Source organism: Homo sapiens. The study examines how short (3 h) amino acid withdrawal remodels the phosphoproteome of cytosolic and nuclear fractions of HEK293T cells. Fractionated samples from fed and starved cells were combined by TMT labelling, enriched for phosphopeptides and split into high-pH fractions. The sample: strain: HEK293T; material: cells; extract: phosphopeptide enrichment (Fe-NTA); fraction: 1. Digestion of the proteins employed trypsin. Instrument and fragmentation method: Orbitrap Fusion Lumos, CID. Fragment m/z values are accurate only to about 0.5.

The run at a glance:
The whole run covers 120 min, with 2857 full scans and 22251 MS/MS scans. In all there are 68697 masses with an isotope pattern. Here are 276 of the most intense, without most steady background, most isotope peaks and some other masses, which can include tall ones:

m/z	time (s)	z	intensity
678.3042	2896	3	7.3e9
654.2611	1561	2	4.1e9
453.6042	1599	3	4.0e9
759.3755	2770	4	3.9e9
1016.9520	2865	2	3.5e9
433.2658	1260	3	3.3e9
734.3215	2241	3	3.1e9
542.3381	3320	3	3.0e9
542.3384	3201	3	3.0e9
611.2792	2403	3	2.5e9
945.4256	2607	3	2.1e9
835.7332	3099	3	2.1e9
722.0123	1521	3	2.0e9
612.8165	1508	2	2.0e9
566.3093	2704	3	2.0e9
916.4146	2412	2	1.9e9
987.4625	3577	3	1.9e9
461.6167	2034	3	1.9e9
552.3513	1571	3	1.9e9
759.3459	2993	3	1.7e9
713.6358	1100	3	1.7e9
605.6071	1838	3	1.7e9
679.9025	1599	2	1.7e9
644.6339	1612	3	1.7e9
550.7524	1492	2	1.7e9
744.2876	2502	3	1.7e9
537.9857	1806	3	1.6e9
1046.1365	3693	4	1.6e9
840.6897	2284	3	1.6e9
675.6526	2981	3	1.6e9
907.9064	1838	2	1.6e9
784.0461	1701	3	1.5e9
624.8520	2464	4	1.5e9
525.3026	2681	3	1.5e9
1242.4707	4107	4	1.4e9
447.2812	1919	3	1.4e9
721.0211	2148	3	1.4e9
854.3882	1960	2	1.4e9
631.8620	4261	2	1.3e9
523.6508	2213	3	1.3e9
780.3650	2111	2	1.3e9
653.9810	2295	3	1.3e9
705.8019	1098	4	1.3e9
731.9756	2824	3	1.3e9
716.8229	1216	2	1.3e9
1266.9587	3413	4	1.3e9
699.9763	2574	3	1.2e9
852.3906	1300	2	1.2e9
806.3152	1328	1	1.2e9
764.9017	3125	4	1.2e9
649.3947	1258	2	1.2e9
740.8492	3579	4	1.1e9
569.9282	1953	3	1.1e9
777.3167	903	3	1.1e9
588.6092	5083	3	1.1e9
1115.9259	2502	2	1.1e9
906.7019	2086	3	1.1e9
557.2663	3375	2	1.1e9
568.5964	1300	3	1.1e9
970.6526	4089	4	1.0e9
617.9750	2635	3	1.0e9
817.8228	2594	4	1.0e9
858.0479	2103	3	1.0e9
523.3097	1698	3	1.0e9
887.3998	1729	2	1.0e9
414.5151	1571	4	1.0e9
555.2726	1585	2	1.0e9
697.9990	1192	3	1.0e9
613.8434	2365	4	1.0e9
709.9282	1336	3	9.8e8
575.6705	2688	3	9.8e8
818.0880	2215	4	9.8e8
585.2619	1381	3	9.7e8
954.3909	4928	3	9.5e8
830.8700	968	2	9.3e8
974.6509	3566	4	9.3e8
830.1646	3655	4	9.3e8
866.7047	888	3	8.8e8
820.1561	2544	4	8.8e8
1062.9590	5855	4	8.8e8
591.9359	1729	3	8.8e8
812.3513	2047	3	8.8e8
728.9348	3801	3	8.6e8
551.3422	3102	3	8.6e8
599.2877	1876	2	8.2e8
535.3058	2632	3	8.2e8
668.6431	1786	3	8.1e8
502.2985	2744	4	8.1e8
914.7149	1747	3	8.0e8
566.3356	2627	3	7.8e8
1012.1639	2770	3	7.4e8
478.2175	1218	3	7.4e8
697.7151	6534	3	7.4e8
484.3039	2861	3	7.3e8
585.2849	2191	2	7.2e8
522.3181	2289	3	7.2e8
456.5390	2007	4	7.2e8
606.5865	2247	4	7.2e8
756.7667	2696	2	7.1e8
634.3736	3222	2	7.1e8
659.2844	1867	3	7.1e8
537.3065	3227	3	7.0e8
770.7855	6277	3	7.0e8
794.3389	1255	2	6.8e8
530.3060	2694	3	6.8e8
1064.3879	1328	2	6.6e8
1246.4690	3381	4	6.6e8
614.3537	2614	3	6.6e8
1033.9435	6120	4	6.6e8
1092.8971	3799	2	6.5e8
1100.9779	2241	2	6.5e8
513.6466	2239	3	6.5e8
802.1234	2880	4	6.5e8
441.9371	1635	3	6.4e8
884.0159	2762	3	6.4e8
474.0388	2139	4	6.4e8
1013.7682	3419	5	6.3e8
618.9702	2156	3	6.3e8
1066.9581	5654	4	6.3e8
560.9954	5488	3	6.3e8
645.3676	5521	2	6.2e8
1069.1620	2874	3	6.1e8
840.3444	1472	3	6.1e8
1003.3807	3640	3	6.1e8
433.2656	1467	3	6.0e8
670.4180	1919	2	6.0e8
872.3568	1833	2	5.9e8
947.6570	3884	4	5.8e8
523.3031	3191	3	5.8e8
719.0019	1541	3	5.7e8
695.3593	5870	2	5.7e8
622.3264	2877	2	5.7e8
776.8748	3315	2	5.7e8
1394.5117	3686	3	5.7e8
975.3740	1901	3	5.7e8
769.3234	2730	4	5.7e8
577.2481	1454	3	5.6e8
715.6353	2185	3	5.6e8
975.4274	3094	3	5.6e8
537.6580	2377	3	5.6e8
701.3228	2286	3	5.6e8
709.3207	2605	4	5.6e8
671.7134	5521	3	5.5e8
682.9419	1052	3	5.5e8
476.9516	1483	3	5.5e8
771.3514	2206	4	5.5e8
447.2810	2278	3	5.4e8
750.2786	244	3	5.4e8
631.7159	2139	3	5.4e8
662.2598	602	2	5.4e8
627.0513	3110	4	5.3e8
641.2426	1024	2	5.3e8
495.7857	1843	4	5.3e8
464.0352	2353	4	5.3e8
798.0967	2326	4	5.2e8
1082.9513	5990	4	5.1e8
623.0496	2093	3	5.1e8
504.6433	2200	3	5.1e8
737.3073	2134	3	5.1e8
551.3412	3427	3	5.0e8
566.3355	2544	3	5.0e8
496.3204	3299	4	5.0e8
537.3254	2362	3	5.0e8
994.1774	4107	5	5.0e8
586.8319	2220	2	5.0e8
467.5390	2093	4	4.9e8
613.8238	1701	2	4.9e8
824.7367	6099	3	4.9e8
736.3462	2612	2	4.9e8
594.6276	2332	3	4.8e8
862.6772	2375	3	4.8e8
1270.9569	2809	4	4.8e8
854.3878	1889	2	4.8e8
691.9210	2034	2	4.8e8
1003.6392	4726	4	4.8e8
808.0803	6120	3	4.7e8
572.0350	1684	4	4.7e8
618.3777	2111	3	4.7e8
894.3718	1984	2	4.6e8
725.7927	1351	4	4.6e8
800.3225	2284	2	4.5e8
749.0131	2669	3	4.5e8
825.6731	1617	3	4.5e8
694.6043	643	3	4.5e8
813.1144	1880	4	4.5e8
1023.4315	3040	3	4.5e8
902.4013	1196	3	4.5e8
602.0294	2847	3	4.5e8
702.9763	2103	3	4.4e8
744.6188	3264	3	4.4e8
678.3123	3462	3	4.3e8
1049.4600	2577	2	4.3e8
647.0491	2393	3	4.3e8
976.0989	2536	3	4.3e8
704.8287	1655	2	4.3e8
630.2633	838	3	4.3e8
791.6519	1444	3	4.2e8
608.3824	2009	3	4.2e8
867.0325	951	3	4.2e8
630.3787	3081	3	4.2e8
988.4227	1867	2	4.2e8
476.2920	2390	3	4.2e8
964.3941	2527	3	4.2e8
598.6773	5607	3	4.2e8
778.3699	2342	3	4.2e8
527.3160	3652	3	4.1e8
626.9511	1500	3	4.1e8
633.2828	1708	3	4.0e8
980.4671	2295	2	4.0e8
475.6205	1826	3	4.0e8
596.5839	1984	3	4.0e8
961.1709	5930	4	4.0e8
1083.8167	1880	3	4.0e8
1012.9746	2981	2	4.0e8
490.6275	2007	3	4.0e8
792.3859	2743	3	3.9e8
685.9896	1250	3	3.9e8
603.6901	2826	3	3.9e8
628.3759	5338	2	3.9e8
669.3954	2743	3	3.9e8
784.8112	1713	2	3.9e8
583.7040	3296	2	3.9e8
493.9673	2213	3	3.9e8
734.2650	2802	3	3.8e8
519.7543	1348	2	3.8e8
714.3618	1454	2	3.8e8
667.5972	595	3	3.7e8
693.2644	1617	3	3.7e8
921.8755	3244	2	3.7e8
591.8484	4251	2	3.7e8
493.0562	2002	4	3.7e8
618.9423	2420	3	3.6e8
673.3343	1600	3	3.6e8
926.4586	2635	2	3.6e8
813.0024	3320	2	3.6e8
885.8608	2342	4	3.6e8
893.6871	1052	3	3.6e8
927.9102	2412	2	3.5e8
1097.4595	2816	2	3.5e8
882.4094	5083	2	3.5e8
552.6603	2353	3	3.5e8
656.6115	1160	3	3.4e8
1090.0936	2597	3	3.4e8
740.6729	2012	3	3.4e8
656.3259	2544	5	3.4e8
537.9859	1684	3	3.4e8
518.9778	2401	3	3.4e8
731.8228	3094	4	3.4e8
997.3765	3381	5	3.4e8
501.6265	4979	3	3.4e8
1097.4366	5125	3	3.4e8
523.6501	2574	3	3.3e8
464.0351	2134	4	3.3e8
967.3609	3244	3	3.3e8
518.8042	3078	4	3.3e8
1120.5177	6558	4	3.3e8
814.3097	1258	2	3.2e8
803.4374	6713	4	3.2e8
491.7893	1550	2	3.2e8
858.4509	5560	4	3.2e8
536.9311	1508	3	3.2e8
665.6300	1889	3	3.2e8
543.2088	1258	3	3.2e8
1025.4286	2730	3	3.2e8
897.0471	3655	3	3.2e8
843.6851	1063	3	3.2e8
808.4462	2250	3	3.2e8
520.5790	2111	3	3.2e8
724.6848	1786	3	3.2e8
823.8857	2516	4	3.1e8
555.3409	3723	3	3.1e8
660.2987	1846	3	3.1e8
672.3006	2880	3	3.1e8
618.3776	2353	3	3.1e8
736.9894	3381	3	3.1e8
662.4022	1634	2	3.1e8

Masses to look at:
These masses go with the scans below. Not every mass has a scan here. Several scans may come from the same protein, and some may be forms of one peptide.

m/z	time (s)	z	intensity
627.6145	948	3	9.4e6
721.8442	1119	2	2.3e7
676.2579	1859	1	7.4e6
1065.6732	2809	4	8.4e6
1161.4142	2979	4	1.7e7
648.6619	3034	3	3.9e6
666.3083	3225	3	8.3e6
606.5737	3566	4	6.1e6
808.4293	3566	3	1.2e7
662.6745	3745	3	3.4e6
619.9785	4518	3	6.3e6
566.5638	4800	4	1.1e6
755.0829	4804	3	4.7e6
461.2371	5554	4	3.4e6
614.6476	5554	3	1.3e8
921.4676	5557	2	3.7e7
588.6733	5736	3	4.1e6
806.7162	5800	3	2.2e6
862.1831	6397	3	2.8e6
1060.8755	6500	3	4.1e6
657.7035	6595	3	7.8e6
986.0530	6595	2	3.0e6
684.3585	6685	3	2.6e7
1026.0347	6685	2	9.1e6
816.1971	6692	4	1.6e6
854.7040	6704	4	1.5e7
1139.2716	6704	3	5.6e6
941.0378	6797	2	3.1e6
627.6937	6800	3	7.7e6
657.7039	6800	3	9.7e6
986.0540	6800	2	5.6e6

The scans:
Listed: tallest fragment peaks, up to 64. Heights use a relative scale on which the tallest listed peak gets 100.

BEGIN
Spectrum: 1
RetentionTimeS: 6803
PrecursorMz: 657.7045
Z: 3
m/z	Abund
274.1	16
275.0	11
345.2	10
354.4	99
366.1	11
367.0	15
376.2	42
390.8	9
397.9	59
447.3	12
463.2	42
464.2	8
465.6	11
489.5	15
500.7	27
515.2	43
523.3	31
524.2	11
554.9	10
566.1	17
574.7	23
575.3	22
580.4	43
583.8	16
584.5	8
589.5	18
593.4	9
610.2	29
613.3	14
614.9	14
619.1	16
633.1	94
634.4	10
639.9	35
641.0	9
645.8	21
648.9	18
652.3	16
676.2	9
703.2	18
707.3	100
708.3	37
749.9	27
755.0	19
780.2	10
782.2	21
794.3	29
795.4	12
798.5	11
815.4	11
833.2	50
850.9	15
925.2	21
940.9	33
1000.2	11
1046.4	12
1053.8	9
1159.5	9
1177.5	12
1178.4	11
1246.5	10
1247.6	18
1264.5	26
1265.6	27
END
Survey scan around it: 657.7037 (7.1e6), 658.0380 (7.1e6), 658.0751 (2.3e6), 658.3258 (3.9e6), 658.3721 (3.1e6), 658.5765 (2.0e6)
Fragment ions:
m/z 354.4: y4++
m/z 376.2: y1
m/z 397.9: y5++
m/z 463.2: y2
m/z 464.2: y2 13C
m/z 580.4: b9-H2O++
m/z 583.8: b10-H3PO4++
m/z 589.5: b9++ or y9++
m/z 610.2: y3
m/z 633.1: b10++
m/z 707.3: y4
m/z 708.3: y4 13C
m/z 755.0: b12++
m/z 794.3: y5
m/z 795.4: y5 13C
m/z 798.5: b13++
m/z 815.4: y13++
m/z 1046.4: b8-H2O
m/z 1177.5: b9
m/z 1178.4: b9 13C
m/z 1246.5: b10-H2O
m/z 1247.6: y10-H3PO4
m/z 1264.5: b10
Potential peptides: {"[TMT6plex]-LLLGS[Phospho]PSSLSPFSK[TMT6plex]": 0.90, "[TMT6plex]-LLLGSPS[Phospho]SLSPFSK[TMT6plex]": 0.05}
Positional isomers that this scan does not fully resolve.
Source protein: BCL11 transcription factor A (BCL11A, Q9H165)

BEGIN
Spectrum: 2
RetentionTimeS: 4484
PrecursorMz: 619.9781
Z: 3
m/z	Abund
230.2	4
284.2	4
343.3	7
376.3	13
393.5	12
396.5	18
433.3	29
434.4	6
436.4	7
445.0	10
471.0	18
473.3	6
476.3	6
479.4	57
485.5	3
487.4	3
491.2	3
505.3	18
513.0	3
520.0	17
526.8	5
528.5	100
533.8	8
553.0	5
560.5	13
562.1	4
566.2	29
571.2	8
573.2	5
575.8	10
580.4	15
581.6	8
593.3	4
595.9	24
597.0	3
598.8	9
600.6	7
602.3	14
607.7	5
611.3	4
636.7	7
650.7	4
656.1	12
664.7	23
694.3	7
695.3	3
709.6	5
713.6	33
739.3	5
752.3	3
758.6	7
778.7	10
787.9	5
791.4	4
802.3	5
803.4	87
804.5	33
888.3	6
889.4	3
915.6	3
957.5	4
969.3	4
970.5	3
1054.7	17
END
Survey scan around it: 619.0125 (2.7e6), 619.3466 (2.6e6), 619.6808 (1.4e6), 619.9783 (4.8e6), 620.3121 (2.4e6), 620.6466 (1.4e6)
Fragment ions:
m/z 343.3: b1
m/z 376.3: y1
m/z 396.5: y5++
m/z 433.3: y2
m/z 434.4: y2 13C
m/z 479.4: y7-H3PO4++ or y6++
m/z 528.5: y7++
m/z 533.8: b8-H3PO4++
m/z 553.0: y8-H3PO4++
m/z 580.4: y3
m/z 664.7: b10-H3PO4++
m/z 694.3: y4
m/z 695.3: y4 13C
m/z 713.6: b10++
m/z 791.4: y5
m/z 803.4: b5
m/z 804.5: b5 13C
m/z 957.5: y7-H3PO4
Potential peptides: {"[TMT6plex]-IPSEM[Oxidation]PS[Phospho]PNFGK[TMT6plex]": 0.99}
Source protein: Sodium-dependent neutral amino acid transporter B(0)AT2 (SLC6A15, Q9H2J7)

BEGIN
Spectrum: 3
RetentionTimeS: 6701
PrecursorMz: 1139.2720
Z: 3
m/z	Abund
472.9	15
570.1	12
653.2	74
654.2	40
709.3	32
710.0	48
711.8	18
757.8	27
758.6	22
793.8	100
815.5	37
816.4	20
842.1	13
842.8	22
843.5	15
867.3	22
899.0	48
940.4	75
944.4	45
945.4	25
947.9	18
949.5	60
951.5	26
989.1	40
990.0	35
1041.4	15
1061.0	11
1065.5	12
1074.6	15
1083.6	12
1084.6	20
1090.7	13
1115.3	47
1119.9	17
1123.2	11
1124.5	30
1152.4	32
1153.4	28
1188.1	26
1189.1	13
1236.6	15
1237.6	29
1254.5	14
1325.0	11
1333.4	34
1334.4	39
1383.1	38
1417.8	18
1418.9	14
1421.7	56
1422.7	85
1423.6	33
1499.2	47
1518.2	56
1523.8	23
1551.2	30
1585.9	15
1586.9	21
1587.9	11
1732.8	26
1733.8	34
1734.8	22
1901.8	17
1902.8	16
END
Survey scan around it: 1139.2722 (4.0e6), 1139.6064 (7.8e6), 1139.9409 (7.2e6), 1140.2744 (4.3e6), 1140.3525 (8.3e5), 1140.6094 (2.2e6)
Fragment ions:
m/z 472.9: b4++
m/z 570.1: b6++
m/z 653.2: y5
m/z 654.2: y5 13C
m/z 709.3: b9-H3PO4++
m/z 711.8: y13++
m/z 757.8: b10-H3PO4++
m/z 815.5: b3
m/z 816.4: b3 13C
m/z 842.1: b12-H3PO4++ or b11++
m/z 867.3: y16++
m/z 899.0: b13-H3PO4++
m/z 944.4: b4
m/z 945.4: b4 13C
m/z 947.9: b13++
m/z 949.5: b14-H3PO4++
m/z 989.1: b14-H2O++
m/z 1041.4: b5
m/z 1083.6: b17-H3PO4++
m/z 1090.7: y21-H3PO4++ or y20++
m/z 1152.4: y10
m/z 1153.4: y10 13C
m/z 1188.1: y22++
m/z 1236.6: y23++ or y11-NH3
m/z 1325.0: b21++
m/z 1333.4: b22-H3PO4++
m/z 1417.8: b9-H3PO4
m/z 1418.9: b9-H3PO4 13C
m/z 1421.7: y13
m/z 1585.9: b11-H3PO4
m/z 1732.8: y16
m/z 1733.8: y16 13C
Potential peptides: {"[TMT6plex]-IK[TMT6plex]DEPPPLS[Phospho]PAPLTPATPSSLDPFFSR": 0.99}
Source protein: E3 ubiquitin-protein ligase HUWE1 (HUWE1, Q7Z6Z7)

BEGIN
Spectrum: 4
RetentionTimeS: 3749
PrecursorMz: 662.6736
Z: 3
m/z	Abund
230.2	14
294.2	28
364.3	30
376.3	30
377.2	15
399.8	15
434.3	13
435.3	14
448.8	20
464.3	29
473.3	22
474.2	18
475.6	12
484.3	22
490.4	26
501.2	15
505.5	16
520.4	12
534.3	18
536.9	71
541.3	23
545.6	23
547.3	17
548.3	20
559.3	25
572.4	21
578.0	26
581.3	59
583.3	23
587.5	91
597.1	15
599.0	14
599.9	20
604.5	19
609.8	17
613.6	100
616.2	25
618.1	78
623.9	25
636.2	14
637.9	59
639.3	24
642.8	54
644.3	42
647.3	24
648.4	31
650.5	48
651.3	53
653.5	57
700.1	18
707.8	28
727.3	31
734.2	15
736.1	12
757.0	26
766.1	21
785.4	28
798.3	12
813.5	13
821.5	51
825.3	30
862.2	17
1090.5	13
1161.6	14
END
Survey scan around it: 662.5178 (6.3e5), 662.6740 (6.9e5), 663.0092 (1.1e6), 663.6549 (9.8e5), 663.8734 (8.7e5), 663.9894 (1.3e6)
Fragment ions:
m/z 376.3: y1
m/z 435.3: y7-H3PO4++
m/z 448.8: y6++
m/z 473.3: y2-NH3
m/z 484.3: y7++
m/z 490.4: y2
m/z 536.9: b9-H2O++
m/z 572.4: b10-H2O++
m/z 578.0: y10-H3PO4++
m/z 581.3: b10++
m/z 583.3: y9++
m/z 587.5: y3
m/z 609.8: b11++
m/z 647.3: b4
m/z 651.3: b12-H3PO4++
m/z 700.1: b13-H3PO4++
m/z 727.3: y5-H3PO4
m/z 734.2: b5
m/z 757.0: b14-H3PO4++
m/z 821.5: b6
m/z 825.3: y5
m/z 1090.5: b9
m/z 1161.6: b10
Potential peptides: {"[TMT6plex]-GNVFSSPTAAGT[Phospho]PNK[TMT6plex]": 0.99}
Source protein: Caldesmon (CALD1, Q05682)

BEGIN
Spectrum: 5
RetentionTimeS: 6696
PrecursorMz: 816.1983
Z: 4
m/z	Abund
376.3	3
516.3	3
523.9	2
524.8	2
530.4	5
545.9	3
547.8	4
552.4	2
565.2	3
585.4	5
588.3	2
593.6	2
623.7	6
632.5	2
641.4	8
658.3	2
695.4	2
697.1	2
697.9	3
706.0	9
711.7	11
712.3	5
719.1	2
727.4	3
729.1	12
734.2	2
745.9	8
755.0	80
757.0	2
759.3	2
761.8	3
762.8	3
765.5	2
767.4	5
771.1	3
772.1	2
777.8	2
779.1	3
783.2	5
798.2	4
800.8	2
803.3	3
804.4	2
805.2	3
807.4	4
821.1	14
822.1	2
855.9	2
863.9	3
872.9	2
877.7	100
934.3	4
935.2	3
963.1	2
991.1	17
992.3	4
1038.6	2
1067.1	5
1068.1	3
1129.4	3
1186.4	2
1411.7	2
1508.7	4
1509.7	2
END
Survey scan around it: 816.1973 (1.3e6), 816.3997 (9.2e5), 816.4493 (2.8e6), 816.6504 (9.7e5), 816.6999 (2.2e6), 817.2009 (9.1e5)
Fragment ions:
m/z 516.3: y11-H3PO4++
m/z 565.2: y11++
m/z 706.0: y15-H3PO4++
m/z 729.1: b13++
m/z 745.9: y15-H2O++
m/z 755.0: y15++
m/z 821.1: b15++
m/z 877.7: b16++
m/z 934.3: y10-H3PO4
m/z 935.2: y10-H3PO4 13C
m/z 1067.1: b20++
m/z 1129.4: y11
m/z 1508.7: y15
m/z 1509.7: y15 13C
Potential peptides: {"[TMT6plex]-GALLVLNHGAAPLLALPPQGPPGSGPPT[Phospho]PSR": 0.50, "[TMT6plex]-GALLVLNHGAAPLLALPPQGPPGS[Phospho]GPPTPSR": 0.25, "[TMT6plex]-GALLVLNHGAAPLLALPPQGPPGSGPPTPS[Phospho]R": 0.25}
Positional isomers that this scan does not fully resolve.
Source protein: Sterile alpha motif domain-containing protein 11 (SAMD11, Q96NU1)

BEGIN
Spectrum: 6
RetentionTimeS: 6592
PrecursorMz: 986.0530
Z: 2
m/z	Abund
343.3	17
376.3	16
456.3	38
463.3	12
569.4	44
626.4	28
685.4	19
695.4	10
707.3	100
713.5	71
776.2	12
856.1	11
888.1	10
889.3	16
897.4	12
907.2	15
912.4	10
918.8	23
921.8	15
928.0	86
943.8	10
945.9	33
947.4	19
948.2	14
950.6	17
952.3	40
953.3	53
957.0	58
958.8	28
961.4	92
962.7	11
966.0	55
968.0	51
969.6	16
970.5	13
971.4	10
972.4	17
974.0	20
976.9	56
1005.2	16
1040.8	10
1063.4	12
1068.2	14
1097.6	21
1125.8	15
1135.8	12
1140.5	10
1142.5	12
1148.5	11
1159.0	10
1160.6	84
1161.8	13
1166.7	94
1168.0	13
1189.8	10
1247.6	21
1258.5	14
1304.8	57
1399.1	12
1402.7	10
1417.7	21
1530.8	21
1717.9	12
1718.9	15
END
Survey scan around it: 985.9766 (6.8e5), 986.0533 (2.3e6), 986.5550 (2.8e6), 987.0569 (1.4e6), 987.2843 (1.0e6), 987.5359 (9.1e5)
Same neutral mass as scan 1, in a different charge state, but 4 min earlier. A modification may sit on another residue here, which would move the fragments between the two sites. Recurring here: scan 1's y1, y2 and y4.
Fragment ions:
m/z 343.3: b1
m/z 376.3: y1
m/z 456.3: b2
m/z 463.3: y2
m/z 569.4: b3
m/z 626.4: b4
m/z 685.4: a5
m/z 695.4: b5-H2O
m/z 707.3: y4
m/z 713.5: b5
m/z 897.4: b7
m/z 976.9: precursor-H2O++
m/z 1097.6: b9
m/z 1160.6: y9-H3PO4
m/z 1166.7: b10-H3PO4
m/z 1247.6: y10-H3PO4
m/z 1258.5: y9
m/z 1304.8: y11-H3PO4
m/z 1402.7: y11
m/z 1417.7: y12-H3PO4
m/z 1530.8: y13-H3PO4
Potential peptides: {"[TMT6plex]-LLLGSPSSLS[Phospho]PFSK[TMT6plex]": 0.98}
Source protein: BCL11 transcription factor A (BCL11A, Q9H165)

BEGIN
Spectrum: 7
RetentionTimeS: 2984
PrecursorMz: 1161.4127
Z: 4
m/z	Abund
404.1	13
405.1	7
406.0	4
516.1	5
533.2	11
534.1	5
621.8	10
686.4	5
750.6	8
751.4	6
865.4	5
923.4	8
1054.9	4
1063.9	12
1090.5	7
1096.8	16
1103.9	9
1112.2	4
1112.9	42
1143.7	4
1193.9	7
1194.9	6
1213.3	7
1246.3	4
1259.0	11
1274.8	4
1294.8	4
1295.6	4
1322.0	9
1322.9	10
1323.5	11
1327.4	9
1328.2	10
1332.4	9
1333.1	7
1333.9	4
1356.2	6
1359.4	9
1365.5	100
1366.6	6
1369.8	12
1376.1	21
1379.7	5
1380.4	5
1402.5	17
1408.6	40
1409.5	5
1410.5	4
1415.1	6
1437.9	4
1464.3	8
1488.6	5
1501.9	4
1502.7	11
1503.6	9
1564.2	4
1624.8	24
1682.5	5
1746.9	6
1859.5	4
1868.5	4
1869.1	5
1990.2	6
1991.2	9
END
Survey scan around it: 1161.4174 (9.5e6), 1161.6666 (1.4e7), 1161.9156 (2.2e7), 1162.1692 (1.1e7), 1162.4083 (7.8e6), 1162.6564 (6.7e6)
Fragment ions: -
Potential peptides: not identified

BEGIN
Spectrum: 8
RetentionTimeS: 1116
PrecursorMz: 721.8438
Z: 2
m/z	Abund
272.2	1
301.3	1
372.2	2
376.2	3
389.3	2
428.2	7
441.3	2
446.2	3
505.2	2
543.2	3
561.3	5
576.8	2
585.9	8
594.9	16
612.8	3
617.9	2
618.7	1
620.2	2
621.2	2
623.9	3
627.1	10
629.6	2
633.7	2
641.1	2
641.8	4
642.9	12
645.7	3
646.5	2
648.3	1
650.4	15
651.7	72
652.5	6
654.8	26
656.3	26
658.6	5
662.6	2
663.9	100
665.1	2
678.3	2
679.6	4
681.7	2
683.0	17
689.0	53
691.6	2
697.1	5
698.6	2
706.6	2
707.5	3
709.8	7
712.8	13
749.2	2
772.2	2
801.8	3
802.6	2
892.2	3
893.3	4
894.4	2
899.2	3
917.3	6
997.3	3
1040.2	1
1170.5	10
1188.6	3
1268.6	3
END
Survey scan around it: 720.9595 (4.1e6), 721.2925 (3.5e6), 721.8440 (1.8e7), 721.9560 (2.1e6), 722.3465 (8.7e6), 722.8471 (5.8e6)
Fragment ions:
m/z 428.2: y3-H2O
m/z 441.3: b3-H3PO4
m/z 446.2: y3
m/z 543.2: y4-H2O
m/z 561.3: y4
m/z 585.9: b9-H3PO4++
m/z 712.8: precursor-H2O++
m/z 997.3: b7
m/z 1170.5: b9-H3PO4
m/z 1268.6: b9
Potential peptides: {"[TMT6plex]-AAS[Phospho]LTEDRDR": 0.75, "[TMT6plex]-AASLT[Phospho]EDRDR": 0.10}
Positional isomers that this scan does not fully resolve.
Source protein: Eukaryotic translation initiation factor 4 gamma 1 (EIF4G1, Q04637)

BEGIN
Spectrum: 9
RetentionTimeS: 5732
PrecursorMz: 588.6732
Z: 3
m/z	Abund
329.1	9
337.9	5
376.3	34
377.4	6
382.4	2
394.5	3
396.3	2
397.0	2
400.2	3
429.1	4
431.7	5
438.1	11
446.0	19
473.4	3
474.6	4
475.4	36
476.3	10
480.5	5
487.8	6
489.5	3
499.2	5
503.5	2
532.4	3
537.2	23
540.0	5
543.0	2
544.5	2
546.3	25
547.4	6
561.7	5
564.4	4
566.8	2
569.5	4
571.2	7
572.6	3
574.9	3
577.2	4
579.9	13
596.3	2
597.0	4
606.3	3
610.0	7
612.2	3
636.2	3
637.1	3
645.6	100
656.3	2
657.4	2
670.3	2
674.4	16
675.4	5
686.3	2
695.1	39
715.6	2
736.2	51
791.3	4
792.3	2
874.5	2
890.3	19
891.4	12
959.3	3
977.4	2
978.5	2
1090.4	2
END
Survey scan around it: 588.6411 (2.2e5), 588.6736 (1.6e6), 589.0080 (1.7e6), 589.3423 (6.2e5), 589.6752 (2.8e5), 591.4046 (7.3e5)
Fragment ions:
m/z 376.3: y1
m/z 377.4: y1 13C
m/z 438.1: y6++
m/z 446.0: b6++
m/z 475.4: y2
m/z 476.3: y2 13C
m/z 537.2: b8-H2O++ or b8-NH3++
m/z 546.3: y3
m/z 547.4: y3 13C
m/z 596.3: b10-H3PO4++
m/z 645.6: b10++
m/z 674.4: y4
m/z 695.1: b11++
m/z 791.3: b5
m/z 874.5: y6
m/z 890.3: b6
m/z 891.4: b6 13C
m/z 977.4: b7
m/z 1090.4: b8
Potential peptides: {"[TMT6plex]-SPS[Phospho]PLVSLQAVK[TMT6plex]": 0.65, "[TMT6plex]-S[Phospho]PSPLVSLQAVK[TMT6plex]": 0.30}
Positional isomers that this scan does not fully resolve.
Source protein: BLOC-2 complex member HPS5 (HPS5, Q9UPZ3)

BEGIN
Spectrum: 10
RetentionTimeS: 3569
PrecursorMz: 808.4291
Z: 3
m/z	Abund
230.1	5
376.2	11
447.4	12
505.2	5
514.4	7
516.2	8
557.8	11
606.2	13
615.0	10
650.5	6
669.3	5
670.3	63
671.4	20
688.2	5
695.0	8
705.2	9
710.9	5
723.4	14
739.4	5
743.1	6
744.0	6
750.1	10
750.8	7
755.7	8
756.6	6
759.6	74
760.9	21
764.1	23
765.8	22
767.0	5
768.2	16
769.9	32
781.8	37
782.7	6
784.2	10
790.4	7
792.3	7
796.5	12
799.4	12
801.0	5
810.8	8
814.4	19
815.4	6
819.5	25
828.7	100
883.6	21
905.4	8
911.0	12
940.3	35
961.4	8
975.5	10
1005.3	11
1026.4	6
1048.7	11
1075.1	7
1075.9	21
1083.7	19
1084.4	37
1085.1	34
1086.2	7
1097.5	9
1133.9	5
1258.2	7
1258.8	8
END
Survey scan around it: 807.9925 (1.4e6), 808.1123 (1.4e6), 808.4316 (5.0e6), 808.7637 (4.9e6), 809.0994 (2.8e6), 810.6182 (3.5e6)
Fragment ions:
m/z 376.2: y1
m/z 447.4: y2
m/z 505.2: b3
m/z 516.2: y3-H3PO4
m/z 557.8: y7-H3PO4++
m/z 606.2: b4 or b10++
m/z 615.0: y8-H3PO4++
m/z 670.3: y5-H3PO4
m/z 705.2: b5
m/z 764.1: y10-H2O++
m/z 792.3: b6
m/z 819.5: b12-H2O++
m/z 828.7: b12++
m/z 905.4: b14++
m/z 911.0: y14-H3PO4++
m/z 940.3: b15-H3PO4++
m/z 975.5: b16-H3PO4++
m/z 1005.3: y16-H3PO4++
m/z 1026.4: b8
m/z 1097.5: b9
Potential peptides: {"[TMT6plex]-SSTTVSSFANSK[TMT6plex]PGS[Phospho]AK[TMT6plex]": 0.99}
Source protein: Isoform 2 of Cullin-4B (CUL4B, Q13620-1) (or a close relative)

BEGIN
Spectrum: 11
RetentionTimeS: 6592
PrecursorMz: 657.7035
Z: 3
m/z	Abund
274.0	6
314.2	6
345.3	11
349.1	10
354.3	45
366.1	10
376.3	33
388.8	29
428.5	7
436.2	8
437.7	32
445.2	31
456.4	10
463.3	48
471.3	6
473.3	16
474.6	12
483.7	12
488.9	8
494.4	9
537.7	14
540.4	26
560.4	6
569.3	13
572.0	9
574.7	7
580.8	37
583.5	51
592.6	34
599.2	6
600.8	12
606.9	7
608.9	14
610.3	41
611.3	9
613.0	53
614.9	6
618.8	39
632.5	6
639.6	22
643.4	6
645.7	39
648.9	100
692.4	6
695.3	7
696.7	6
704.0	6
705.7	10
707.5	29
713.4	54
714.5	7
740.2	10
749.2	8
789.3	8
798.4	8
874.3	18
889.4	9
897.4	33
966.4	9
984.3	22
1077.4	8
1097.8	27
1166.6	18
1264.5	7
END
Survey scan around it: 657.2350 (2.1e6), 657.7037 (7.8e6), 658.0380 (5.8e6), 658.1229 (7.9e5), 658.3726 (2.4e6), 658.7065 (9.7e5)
The same neutral mass as scan 6, at another charge and at about the same time. Recurring here: scan 6's b2, b3, b5, b7, b9, y1, y2 and y4.
Fragment ions:
m/z 354.3: y4++
m/z 376.3: y1
m/z 388.8: y5-H3PO4++
m/z 437.7: y5++
m/z 445.2: y6-H3PO4++ or y2-H2O
m/z 456.4: b2
m/z 463.3: y2
m/z 483.7: b8-H2O++
m/z 488.9: y7-H3PO4++
m/z 494.4: y6++
m/z 537.7: y7++
m/z 540.4: b9-H2O++
m/z 569.3: b3
m/z 580.8: y9-H3PO4++ or y8++
m/z 610.3: y3
m/z 611.3: y3 13C
m/z 632.5: b11-H3PO4++
m/z 695.3: b5-H2O
m/z 705.7: b12-H3PO4++
m/z 707.5: y4
m/z 713.4: b5
m/z 714.5: b5 13C
m/z 749.2: b13-H3PO4++ or y12-H2O++
m/z 789.3: b13-H2O++
m/z 798.4: b13++
m/z 874.3: y5
m/z 889.4: y6-H3PO4
m/z 897.4: b7
m/z 984.3: b8
m/z 1097.8: b9
m/z 1166.6: b10-H3PO4
m/z 1264.5: b10
Potential peptides: {"[TMT6plex]-LLLGSPSSLS[Phospho]PFSK[TMT6plex]": 0.99}
Source protein: BCL11 transcription factor A (BCL11A, Q9H165)

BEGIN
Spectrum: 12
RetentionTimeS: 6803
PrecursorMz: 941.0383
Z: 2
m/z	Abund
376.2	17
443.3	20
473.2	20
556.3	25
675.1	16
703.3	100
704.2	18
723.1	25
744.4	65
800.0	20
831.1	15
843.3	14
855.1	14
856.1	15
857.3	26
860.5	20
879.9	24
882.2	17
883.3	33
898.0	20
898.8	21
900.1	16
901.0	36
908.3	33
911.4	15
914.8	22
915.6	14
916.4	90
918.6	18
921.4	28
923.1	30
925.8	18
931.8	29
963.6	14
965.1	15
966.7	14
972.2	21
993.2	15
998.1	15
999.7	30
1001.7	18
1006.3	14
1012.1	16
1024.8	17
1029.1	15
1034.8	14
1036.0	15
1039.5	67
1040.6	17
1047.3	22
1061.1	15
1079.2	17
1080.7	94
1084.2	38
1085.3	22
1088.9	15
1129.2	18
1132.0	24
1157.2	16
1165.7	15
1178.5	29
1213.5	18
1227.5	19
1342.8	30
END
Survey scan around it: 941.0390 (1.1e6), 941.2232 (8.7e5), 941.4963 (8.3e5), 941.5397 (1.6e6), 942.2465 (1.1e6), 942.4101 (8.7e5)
Fragment ions:
m/z 376.2: y1
m/z 443.3: b2
m/z 556.3: b3
m/z 703.3: b4
m/z 704.2: b4 13C
m/z 744.4: y5
m/z 857.3: b6
m/z 911.4: y6
m/z 931.8: precursor-H2O++
m/z 1039.5: b8-H3PO4
m/z 1040.6: b8-H3PO4 13C
m/z 1080.7: y9-H3PO4
m/z 1178.5: y9
m/z 1227.5: y10-H3PO4
Potential peptides: {"[TMT6plex]-VNLFPGLS[Phospho]PSALK[TMT6plex]": 0.98}
Source protein: 182 kDa tankyrase-1-binding protein (TNKS1BP1, Q9C0C2)

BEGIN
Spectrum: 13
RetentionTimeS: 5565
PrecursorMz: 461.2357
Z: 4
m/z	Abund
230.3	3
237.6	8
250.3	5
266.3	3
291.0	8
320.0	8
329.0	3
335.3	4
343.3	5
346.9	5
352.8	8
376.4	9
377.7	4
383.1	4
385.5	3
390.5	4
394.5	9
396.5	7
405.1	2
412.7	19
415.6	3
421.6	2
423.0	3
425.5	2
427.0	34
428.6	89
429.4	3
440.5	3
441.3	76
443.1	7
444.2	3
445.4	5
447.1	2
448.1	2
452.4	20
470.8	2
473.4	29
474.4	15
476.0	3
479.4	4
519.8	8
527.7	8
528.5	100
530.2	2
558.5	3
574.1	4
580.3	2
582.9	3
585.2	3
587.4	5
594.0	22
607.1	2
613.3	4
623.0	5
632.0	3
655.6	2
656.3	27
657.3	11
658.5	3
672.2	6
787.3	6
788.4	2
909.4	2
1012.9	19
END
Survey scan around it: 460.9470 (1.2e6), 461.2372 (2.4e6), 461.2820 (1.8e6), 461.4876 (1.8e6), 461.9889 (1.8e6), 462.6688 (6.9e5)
Against scan 2, this peptide measures about 16.00 Da lighter. Recurring here: that scan's b1, y1, y3 and y7++. Moved by the same mass: scan 2's b5 to 787.3.
Fragment ions:
m/z 343.3: b1
m/z 376.4: y1
m/z 394.5: b5++
m/z 479.4: y7-H3PO4++
m/z 528.5: y7++
m/z 580.3: y3
m/z 582.9: b9-H3PO4++
m/z 594.0: y8++
m/z 656.3: b4 or b10-H3PO4++
m/z 787.3: b5
m/z 788.4: b5 13C
Potential peptides: {"[TMT6plex]-IPSEMPS[Phospho]PNFGK[TMT6plex]": 0.99}
Source protein: Sodium-dependent neutral amino acid transporter B(0)AT2 (SLC6A15, Q9H2J7)

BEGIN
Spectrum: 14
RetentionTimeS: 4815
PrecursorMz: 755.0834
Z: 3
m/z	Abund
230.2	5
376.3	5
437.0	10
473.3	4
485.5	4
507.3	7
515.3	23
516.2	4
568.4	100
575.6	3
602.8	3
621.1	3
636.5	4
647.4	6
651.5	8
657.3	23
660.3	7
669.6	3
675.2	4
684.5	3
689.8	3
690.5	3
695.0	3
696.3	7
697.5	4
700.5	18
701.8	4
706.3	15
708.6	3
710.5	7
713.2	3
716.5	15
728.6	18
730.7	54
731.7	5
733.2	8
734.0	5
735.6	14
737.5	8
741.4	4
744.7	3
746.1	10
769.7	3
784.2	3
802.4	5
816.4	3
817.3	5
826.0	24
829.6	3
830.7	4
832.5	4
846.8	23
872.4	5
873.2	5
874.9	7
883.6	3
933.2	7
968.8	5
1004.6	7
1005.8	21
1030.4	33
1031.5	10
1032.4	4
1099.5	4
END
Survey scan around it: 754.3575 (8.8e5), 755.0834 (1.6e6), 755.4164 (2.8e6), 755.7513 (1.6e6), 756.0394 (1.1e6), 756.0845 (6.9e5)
Fragment ions:
m/z 376.3: y1
m/z 437.0: b4++
m/z 507.3: y2
m/z 515.3: b3
m/z 516.2: b3 13C
m/z 568.4: b7-H3PO4++
m/z 647.4: y10-H3PO4++
m/z 657.3: b8-NH3++ or b8-H2O++
m/z 660.3: b9-H3PO4++
m/z 696.3: y10++
m/z 700.5: b9-H2O++
m/z 826.0: y11-H3PO4++
m/z 872.4: b4
m/z 874.9: y11++
m/z 883.6: y12-H3PO4++
m/z 1030.4: y7
m/z 1031.5: y7 13C
m/z 1099.5: y8-H3PO4
Potential peptides: {"[TMT6plex]-AVDK[TMT6plex]PPS[Phospho]PSPIEMK[TMT6plex]": 0.95}
Source protein: BCL11 transcription factor A (BCL11A, Q9H165)

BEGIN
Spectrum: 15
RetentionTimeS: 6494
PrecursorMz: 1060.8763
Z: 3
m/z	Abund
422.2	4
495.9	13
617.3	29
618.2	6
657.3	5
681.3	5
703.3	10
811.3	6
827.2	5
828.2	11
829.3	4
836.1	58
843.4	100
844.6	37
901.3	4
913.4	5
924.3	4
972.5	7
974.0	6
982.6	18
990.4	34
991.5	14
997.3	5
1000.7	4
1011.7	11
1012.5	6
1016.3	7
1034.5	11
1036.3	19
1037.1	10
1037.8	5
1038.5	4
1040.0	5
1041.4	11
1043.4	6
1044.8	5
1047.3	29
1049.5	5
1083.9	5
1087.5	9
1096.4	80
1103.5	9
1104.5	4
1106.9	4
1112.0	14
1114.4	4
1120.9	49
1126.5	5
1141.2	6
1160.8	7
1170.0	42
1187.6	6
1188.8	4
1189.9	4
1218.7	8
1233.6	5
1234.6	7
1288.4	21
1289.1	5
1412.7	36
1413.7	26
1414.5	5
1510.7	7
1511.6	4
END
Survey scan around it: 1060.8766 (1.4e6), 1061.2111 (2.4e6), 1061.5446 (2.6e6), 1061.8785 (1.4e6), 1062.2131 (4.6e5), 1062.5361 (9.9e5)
Fragment ions:
m/z 422.2: y6++
m/z 495.9: y7++
m/z 617.3: y4
m/z 618.2: y4 13C
m/z 657.3: b13-H3PO4++
m/z 703.3: b5
m/z 836.1: y13++
m/z 843.4: y6
m/z 901.3: b7
m/z 972.5: b8
m/z 982.6: b18++
m/z 990.4: y7
m/z 991.5: y7 13C
m/z 1047.3: b20-H3PO4++
m/z 1087.5: b20-H2O++ or b20-NH3++
m/z 1096.4: b20++
m/z 1103.5: y8
m/z 1104.5: y8 13C
m/z 1120.9: b21-H3PO4++
m/z 1170.0: b21++
m/z 1187.6: b11
m/z 1233.6: b23-H3PO4++
m/z 1412.7: b14-H3PO4
m/z 1413.7: b14-H3PO4 13C
m/z 1510.7: b14
m/z 1511.6: b14 13C
Potential peptides: {"[TMT6plex]-VVGSMPTAGSAGS[Phospho]VPENLNLFPEPGSK[TMT6plex]": 0.35, "[TMT6plex]-VVGSMPTAGS[Phospho]AGSVPENLNLFPEPGSK[TMT6plex]": 0.25, "[TMT6plex]-VVGSMPT[Phospho]AGSAGSVPENLNLFPEPGSK[TMT6plex]": 0.15, "[TMT6plex]-VVGS[Phospho]MPTAGSAGSVPENLNLFPEPGSK[TMT6plex]": 0.10}
Positional isomers that this scan does not fully resolve.
Source protein: Stromal membrane-associated protein 2 (SMAP2, Q8WU79)

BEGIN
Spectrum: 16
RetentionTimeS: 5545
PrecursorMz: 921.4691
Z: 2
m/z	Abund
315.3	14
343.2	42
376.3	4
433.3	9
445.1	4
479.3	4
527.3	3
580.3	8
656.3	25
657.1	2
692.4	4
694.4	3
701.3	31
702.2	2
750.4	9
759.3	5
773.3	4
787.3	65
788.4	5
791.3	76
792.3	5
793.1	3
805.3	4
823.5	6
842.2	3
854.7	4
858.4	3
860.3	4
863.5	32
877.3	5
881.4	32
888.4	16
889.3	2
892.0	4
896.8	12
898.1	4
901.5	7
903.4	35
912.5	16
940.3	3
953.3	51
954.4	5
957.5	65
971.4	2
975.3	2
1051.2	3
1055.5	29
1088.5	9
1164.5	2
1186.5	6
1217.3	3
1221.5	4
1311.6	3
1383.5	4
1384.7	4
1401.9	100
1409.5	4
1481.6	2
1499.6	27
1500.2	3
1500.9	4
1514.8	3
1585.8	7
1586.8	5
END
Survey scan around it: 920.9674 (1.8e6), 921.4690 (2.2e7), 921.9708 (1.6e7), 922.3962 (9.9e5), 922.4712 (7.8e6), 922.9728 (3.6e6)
The same neutral mass as scan 13, at another charge and at about the same time. Recurring here: scan 13's b1, b5, y1 and y3.
Fragment ions:
m/z 315.3: a1
m/z 343.2: b1
m/z 376.3: y1
m/z 433.3: y2
m/z 479.3: y7-H3PO4++
m/z 527.3: b3
m/z 580.3: y3
m/z 656.3: b4
m/z 657.1: b4 13C
m/z 694.4: y4
m/z 701.3: y11-H3PO4++
m/z 750.4: y11++
m/z 759.3: a5
m/z 773.3: y5-H2O
m/z 787.3: b5
m/z 788.4: b5 13C
m/z 791.3: y5
m/z 792.3: y5 13C
m/z 860.3: y6-H3PO4
m/z 912.5: precursor-H2O++
m/z 953.3: b7-H3PO4
m/z 954.4: b7-H3PO4 13C
m/z 957.5: y7-H3PO4
m/z 1055.5: y7
m/z 1088.5: y8-H3PO4
m/z 1164.5: b9-H3PO4
m/z 1186.5: y8
m/z 1311.6: b10-H3PO4
m/z 1409.5: b10
m/z 1481.6: y11-H2O
m/z 1499.6: y11
Potential peptides: {"[TMT6plex]-IPSEMPS[Phospho]PNFGK[TMT6plex]": 0.99}
Source protein: Sodium-dependent neutral amino acid transporter B(0)AT2 (SLC6A15, Q9H2J7)

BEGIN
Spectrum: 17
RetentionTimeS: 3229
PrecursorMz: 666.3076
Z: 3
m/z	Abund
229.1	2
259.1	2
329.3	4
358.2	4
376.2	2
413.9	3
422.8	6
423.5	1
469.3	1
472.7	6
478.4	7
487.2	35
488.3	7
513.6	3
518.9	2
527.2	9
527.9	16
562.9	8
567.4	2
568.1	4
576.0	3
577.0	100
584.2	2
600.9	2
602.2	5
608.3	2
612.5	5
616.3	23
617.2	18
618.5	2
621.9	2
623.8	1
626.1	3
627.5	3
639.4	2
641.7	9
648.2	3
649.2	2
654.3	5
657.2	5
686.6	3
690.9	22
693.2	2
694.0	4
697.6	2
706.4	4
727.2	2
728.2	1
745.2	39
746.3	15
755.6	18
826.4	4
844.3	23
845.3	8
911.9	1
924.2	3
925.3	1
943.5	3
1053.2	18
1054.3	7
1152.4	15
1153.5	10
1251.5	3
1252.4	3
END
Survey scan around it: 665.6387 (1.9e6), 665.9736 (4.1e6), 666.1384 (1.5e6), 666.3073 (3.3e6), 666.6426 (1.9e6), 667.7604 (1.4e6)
Fragment ions:
m/z 329.3: b1
m/z 422.8: y7++
m/z 478.4: b7-H3PO4++
m/z 487.2: y4
m/z 488.3: y4 13C
m/z 527.2: b7++
m/z 527.9: b8-H3PO4++ or y9-H2O++
m/z 577.0: b8++
m/z 616.3: y5
m/z 626.1: b9++
m/z 641.7: b10-H3PO4++
m/z 690.9: b10++
m/z 706.4: b11-H3PO4++
m/z 727.2: y6-H2O
m/z 728.2: y6-H2O 13C
m/z 745.2: y6
m/z 746.3: y6 13C
m/z 755.6: b11++
m/z 844.3: y7
m/z 845.3: y7 13C
m/z 924.2: b6
m/z 925.3: b6 13C
m/z 943.5: y8
m/z 1053.2: b7
m/z 1054.3: b7 13C
m/z 1152.4: b8
m/z 1251.5: b9
m/z 1252.4: b9 13C
Potential peptides: {"[TMT6plex]-VPSS[Phospho]DEEVVEEPQSR at M+1": 0.80, "[TMT6plex]-VPS[Phospho]SDEEVVEEPQSR at M+1": 0.15}
Positional isomers that this scan does not fully resolve.
Source protein: 182 kDa tankyrase-1-binding protein (TNKS1BP1, Q9C0C2)

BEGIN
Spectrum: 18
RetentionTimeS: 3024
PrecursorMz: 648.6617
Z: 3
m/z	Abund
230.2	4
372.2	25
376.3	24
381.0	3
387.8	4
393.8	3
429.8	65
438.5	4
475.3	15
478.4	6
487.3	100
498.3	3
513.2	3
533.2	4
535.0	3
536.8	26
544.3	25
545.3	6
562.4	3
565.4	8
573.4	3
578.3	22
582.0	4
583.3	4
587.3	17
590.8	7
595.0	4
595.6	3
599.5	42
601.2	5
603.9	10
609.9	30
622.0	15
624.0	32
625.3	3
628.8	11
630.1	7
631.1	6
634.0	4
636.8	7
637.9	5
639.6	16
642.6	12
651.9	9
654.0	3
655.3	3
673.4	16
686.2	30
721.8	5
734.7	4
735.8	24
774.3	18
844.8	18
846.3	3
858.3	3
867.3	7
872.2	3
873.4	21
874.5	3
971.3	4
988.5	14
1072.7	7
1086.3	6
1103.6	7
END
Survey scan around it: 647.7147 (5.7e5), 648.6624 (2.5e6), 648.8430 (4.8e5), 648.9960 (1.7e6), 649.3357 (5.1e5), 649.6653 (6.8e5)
Fragment ions:
m/z 372.2: b4++
m/z 376.3: y1
m/z 429.8: b5++
m/z 475.3: y2
m/z 487.3: b6++ or a2
m/z 536.8: b7++
m/z 578.3: b8-H2O++
m/z 587.3: b8++
m/z 609.9: y9-H3PO4++
m/z 642.6: y3
m/z 651.9: b9++
m/z 673.4: y4-H3PO4
m/z 686.2: b10-H3PO4++
m/z 735.8: b10++ or b11-H3PO4++
m/z 774.3: y5-H3PO4
m/z 988.5: y7-H3PO4
m/z 1072.7: b7
m/z 1103.6: y8-H3PO4
Potential peptides: {"[TMT6plex]-RELDDDVTES[Phospho]VK[TMT6plex]": 0.98}
Source protein: Sodium-dependent neutral amino acid transporter B(0)AT2 (SLC6A15, Q9H2J7)

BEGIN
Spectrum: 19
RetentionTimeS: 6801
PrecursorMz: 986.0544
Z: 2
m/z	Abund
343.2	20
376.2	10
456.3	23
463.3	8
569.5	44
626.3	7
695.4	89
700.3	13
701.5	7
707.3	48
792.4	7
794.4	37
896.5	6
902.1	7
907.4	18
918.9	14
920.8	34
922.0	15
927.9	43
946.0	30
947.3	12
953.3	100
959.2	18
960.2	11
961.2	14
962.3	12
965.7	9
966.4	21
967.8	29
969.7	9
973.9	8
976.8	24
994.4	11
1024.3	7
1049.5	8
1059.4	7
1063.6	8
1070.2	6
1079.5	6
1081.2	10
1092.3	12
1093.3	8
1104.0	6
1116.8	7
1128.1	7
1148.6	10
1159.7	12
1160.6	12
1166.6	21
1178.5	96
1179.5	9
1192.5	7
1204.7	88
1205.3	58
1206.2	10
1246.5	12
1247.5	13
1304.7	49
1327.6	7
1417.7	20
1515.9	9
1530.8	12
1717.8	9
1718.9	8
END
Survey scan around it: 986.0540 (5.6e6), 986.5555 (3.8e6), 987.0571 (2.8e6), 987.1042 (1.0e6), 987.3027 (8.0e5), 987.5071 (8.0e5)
Same neutral mass as scan 1, at another charge and at about the same time. The peaks in common include scan 1's y1, y2, y4 and y5.
Fragment ions:
m/z 343.2: b1
m/z 376.2: y1
m/z 456.3: b2
m/z 463.3: y2
m/z 569.5: b3
m/z 626.3: b4
m/z 695.4: b5-H3PO4
m/z 707.3: y4
m/z 792.4: b6-H3PO4
m/z 794.4: y5
m/z 907.4: y6
m/z 966.4: b8-H3PO4
m/z 976.8: precursor-H2O++
m/z 994.4: y7
m/z 1063.6: y8-H2O
m/z 1079.5: b9-H3PO4
m/z 1166.6: b10-H3PO4
m/z 1178.5: y9
m/z 1179.5: y9 13C
m/z 1247.5: y10-H3PO4
m/z 1304.7: y11-H3PO4
m/z 1327.6: y10-H2O
m/z 1417.7: y12-H3PO4
m/z 1530.8: y13-H3PO4
Potential peptides: {"[TMT6plex]-LLLGS[Phospho]PSSLSPFSK[TMT6plex]": 0.98}
Source protein: BCL11 transcription factor A (BCL11A, Q9H165)

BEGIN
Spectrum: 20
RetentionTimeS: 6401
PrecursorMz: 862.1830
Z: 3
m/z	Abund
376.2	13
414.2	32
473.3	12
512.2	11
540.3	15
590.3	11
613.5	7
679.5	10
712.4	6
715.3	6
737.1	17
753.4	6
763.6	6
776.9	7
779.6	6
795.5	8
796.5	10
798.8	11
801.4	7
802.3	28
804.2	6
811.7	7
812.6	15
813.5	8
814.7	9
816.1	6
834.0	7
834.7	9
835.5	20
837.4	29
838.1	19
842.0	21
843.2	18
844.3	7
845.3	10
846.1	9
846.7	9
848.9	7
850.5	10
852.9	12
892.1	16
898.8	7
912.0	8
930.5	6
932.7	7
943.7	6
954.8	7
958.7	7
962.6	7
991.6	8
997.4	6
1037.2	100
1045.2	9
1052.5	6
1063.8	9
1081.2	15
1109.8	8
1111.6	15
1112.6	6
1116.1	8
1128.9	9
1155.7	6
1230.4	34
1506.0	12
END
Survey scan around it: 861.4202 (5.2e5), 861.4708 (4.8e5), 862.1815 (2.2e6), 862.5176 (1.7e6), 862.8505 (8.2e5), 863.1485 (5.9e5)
Fragment ions:
m/z 376.2: y1
m/z 414.2: b2-H3PO4
m/z 512.2: b2
m/z 540.3: b5++ or b6-H3PO4++
m/z 590.3: y3
m/z 737.1: b10-H3PO4++
m/z 753.4: y12++
m/z 776.9: b10-H2O++
m/z 802.3: y5
m/z 835.5: b11++
m/z 892.1: b12++
m/z 1037.2: y15++
m/z 1111.6: y8
m/z 1112.6: y8 13C
m/z 1506.0: y12
Potential peptides: {"[TMT6plex]-TT[Phospho]PLK[TMT6plex]PSPLPVIPDTIK[TMT6plex]": 0.80, "[TMT6plex]-T[Phospho]TPLK[TMT6plex]PSPLPVIPDTIK[TMT6plex]": 0.05}
Positional isomers that this scan does not fully resolve.
Source protein: E3 ubiquitin-protein ligase HUWE1 (HUWE1, Q7Z6Z7)

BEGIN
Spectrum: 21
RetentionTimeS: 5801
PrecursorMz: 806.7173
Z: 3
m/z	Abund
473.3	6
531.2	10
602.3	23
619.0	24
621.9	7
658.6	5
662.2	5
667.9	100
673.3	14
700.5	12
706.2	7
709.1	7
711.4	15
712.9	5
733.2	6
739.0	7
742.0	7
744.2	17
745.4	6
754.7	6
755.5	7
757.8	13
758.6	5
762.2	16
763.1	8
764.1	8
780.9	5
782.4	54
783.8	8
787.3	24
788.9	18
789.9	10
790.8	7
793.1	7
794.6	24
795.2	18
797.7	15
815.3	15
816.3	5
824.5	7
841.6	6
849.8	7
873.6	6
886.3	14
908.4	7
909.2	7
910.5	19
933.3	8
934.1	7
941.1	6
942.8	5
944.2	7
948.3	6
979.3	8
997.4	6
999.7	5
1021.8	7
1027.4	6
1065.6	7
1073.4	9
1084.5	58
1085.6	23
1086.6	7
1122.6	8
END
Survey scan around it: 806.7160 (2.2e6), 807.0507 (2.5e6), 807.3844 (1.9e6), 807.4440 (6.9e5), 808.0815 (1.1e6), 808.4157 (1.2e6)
Fragment ions:
m/z 531.2: y4
m/z 602.3: y5
m/z 619.0: y13-H3PO4++ or y12++
m/z 662.2: y14-H3PO4++
m/z 667.9: y13++
m/z 673.3: y6
m/z 711.4: y14++
m/z 744.2: y7
m/z 757.8: b12-H2O++
m/z 788.9: b14-H3PO4++
m/z 815.3: y8
m/z 816.3: y8 13C
m/z 824.5: b15-H3PO4++
m/z 886.3: y9
m/z 910.5: b6
m/z 997.4: b7
m/z 1073.4: b20-H3PO4++ or b19++
m/z 1084.5: b8
m/z 1085.6: b8 13C
m/z 1122.6: b20++
Potential peptides: {"[TMT6plex]-MFPTGFSSPS[Phospho]PSAAAAAQEVR": 0.60, "[TMT6plex]-MFPTGFSSPSPS[Phospho]AAAAAQEVR": 0.35}
Positional isomers that this scan does not fully resolve.
Source protein: Isoform 2 of Cullin-4B (CUL4B, Q13620-1)

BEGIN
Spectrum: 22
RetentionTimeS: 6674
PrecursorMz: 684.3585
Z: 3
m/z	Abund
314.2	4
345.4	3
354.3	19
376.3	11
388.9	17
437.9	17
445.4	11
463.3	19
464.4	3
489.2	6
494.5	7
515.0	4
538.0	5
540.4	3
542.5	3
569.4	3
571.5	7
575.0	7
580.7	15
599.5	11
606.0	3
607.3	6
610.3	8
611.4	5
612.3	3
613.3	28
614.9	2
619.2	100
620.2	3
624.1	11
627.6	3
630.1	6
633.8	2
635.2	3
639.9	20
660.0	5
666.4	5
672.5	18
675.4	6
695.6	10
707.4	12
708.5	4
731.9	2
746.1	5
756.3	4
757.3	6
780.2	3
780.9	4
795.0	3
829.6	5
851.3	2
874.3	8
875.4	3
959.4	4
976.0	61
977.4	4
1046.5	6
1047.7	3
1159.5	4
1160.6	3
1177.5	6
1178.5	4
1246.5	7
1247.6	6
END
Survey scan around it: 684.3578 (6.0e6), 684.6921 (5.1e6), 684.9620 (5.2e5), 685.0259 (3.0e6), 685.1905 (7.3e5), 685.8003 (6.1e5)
Relative to scan 19, the neutral mass is about 79.96 Da heavier. Shared peaks include that scan's b3, y1, y2 and y4. Shifted by that mass: scan 19's y5 to 874.3.
Fragment ions:
m/z 354.3: y4++
m/z 376.3: y1
m/z 388.9: y5-H3PO4++
m/z 437.9: y5++
m/z 445.4: y6-H3PO4++
m/z 463.3: y2
m/z 464.4: y2 13C
m/z 538.0: y7++
m/z 540.4: b9-H3PO4++
m/z 569.4: b3
m/z 610.3: y3
m/z 624.1: b10-H3PO4++
m/z 672.5: b11-H3PO4++
m/z 695.6: b5-H3PO4
m/z 707.4: y4
m/z 708.5: y4 13C
m/z 795.0: b12++
m/z 874.3: y5
m/z 875.4: y5 13C
m/z 1177.5: b9
m/z 1178.5: b9 13C
Potential peptides: {"[TMT6plex]-LLLGS[Phospho]PSSLS[Phospho]PFSK[TMT6plex]": 0.98}
Source protein: BCL11 transcription factor A (BCL11A, Q9H165)

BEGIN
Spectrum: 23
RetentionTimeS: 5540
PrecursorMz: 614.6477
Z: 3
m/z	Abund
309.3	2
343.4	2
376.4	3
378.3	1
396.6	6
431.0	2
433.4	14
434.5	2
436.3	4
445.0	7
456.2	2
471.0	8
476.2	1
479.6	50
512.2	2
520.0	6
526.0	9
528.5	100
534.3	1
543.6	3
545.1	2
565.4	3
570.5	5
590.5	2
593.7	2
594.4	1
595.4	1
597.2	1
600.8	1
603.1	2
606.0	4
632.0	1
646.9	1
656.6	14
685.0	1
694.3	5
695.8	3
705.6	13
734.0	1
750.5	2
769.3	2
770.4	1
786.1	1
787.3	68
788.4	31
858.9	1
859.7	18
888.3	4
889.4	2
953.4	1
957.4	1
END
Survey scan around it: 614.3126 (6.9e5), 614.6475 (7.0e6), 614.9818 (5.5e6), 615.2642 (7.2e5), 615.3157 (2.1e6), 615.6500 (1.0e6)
The same neutral mass as scan 16, in a different charge state and at about the same time. Recurring here: scan 16's b1, b5, y1, y2 and y4.
Fragment ions:
m/z 343.4: b1
m/z 376.4: y1
m/z 396.6: y5++
m/z 433.4: y2
m/z 434.5: y2 13C
m/z 471.0: y6-H2O++
m/z 479.6: y7-H3PO4++ or y6++
m/z 526.0: b8-H3PO4++
m/z 528.5: y7++
m/z 656.6: b10-H3PO4++ or b4
m/z 694.3: y4
m/z 705.6: b10++
m/z 787.3: b5
m/z 788.4: b5 13C
Potential peptides: {"[TMT6plex]-IPSEMPS[Phospho]PNFGK[TMT6plex]": 0.99}
Source protein: Sodium-dependent neutral amino acid transporter B(0)AT2 (SLC6A15, Q9H2J7)

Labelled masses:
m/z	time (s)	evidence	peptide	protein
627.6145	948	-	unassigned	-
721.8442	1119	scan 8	[TMT6plex]-AAS[Phospho]LTEDRDR (site uncertain)	EIF4G1
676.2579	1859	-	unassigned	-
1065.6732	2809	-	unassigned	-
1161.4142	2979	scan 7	unassigned	-
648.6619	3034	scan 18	[TMT6plex]-RELDDDVTES[Phospho]VK[TMT6plex]	SLC6A15
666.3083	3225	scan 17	[TMT6plex]-VPSS[Phospho]DEEVVEEPQSR at M+1 (site uncertain)	TNKS1BP1
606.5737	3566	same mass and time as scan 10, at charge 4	[TMT6plex]-SSTTVSSFANSK[TMT6plex]PGS[Phospho]AK[TMT6plex]	CUL4B (or a close relative)
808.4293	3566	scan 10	[TMT6plex]-SSTTVSSFANSK[TMT6plex]PGS[Phospho]AK[TMT6plex]	CUL4B (or a close relative)
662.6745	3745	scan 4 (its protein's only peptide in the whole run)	[TMT6plex]-GNVFSSPTAAGT[Phospho]PNK[TMT6plex]	CALD1 (rests on one peptide)
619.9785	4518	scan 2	[TMT6plex]-IPSEM[Oxidation]PS[Phospho]PNFGK[TMT6plex]	SLC6A15
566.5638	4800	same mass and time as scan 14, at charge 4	[TMT6plex]-AVDK[TMT6plex]PPS[Phospho]PSPIEMK[TMT6plex]	BCL11A
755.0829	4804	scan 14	[TMT6plex]-AVDK[TMT6plex]PPS[Phospho]PSPIEMK[TMT6plex]	BCL11A
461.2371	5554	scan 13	[TMT6plex]-IPSEMPS[Phospho]PNFGK[TMT6plex]	SLC6A15
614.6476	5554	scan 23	[TMT6plex]-IPSEMPS[Phospho]PNFGK[TMT6plex]	SLC6A15
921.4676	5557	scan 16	[TMT6plex]-IPSEMPS[Phospho]PNFGK[TMT6plex]	SLC6A15
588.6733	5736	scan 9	[TMT6plex]-SPS[Phospho]PLVSLQAVK[TMT6plex] (site uncertain)	HPS5
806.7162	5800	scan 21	[TMT6plex]-MFPTGFSSPS[Phospho]PSAAAAAQEVR (site uncertain)	CUL4B
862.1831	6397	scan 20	[TMT6plex]-TT[Phospho]PLK[TMT6plex]PSPLPVIPDTIK[TMT6plex] (site uncertain)	HUWE1
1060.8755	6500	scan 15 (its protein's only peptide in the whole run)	[TMT6plex]-VVGSMPTAGSAGS[Phospho]VPENLNLFPEPGSK[TMT6plex] (site uncertain)	SMAP2 (rests on one peptide)
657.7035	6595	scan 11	[TMT6plex]-LLLGSPSSLS[Phospho]PFSK[TMT6plex]	BCL11A
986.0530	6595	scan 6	[TMT6plex]-LLLGSPSSLS[Phospho]PFSK[TMT6plex]	BCL11A
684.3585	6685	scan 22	[TMT6plex]-LLLGS[Phospho]PSSLS[Phospho]PFSK[TMT6plex]	BCL11A
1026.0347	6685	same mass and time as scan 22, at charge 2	[TMT6plex]-LLLGS[Phospho]PSSLS[Phospho]PFSK[TMT6plex]	BCL11A
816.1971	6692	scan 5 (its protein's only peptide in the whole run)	[TMT6plex]-GALLVLNHGAAPLLALPPQGPPGSGPPT[Phospho]PSR (site uncertain)	SAMD11 (rests on one peptide)
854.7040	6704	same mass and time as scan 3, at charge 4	[TMT6plex]-IK[TMT6plex]DEPPPLS[Phospho]PAPLTPATPSSLDPFFSR	HUWE1
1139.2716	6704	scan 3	[TMT6plex]-IK[TMT6plex]DEPPPLS[Phospho]PAPLTPATPSSLDPFFSR	HUWE1
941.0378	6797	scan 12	[TMT6plex]-VNLFPGLS[Phospho]PSALK[TMT6plex]	TNKS1BP1
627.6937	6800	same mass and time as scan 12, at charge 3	[TMT6plex]-VNLFPGLS[Phospho]PSALK[TMT6plex]	TNKS1BP1
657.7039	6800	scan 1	[TMT6plex]-LLLGS[Phospho]PSSLSPFSK[TMT6plex] (site uncertain)	BCL11A
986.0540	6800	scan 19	[TMT6plex]-LLLGS[Phospho]PSSLSPFSK[TMT6plex]	BCL11A

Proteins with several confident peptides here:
- Scans 1, 6, 11, 14, 19 and 22: 2 peptides of BCL11 transcription factor A (BCL11A, Q9H165). These scans cover residues 80-93 and 621-634 of its 835 residues.
- Scans 2, 13, 16, 18 and 23: 2 peptides of Sodium-dependent neutral amino acid transporter B(0)AT2 (SLC6A15, Q9H2J7). These scans cover residues 10-21 and 681-692 of its 730 residues.
- Scans 3 and 20: 2 peptides of E3 ubiquitin-protein ligase HUWE1 (HUWE1, Q7Z6Z7). These scans cover residues 1927-1943 and 3911-3937 of its 4374 residues.
- Scans 10 and 21: 2 peptides of Isoform 2 of Cullin-4B (CUL4B, Q13620-1). These scans cover residues 1-21 and 161-177 of its 895 residues. 1 of the peptides could also come from a close relative.
- Scans 12 and 17: 2 peptides of 182 kDa tankyrase-1-binding protein (TNKS1BP1, Q9C0C2). These scans cover residues 1618-1632 and 1645-1657 of its 1729 residues.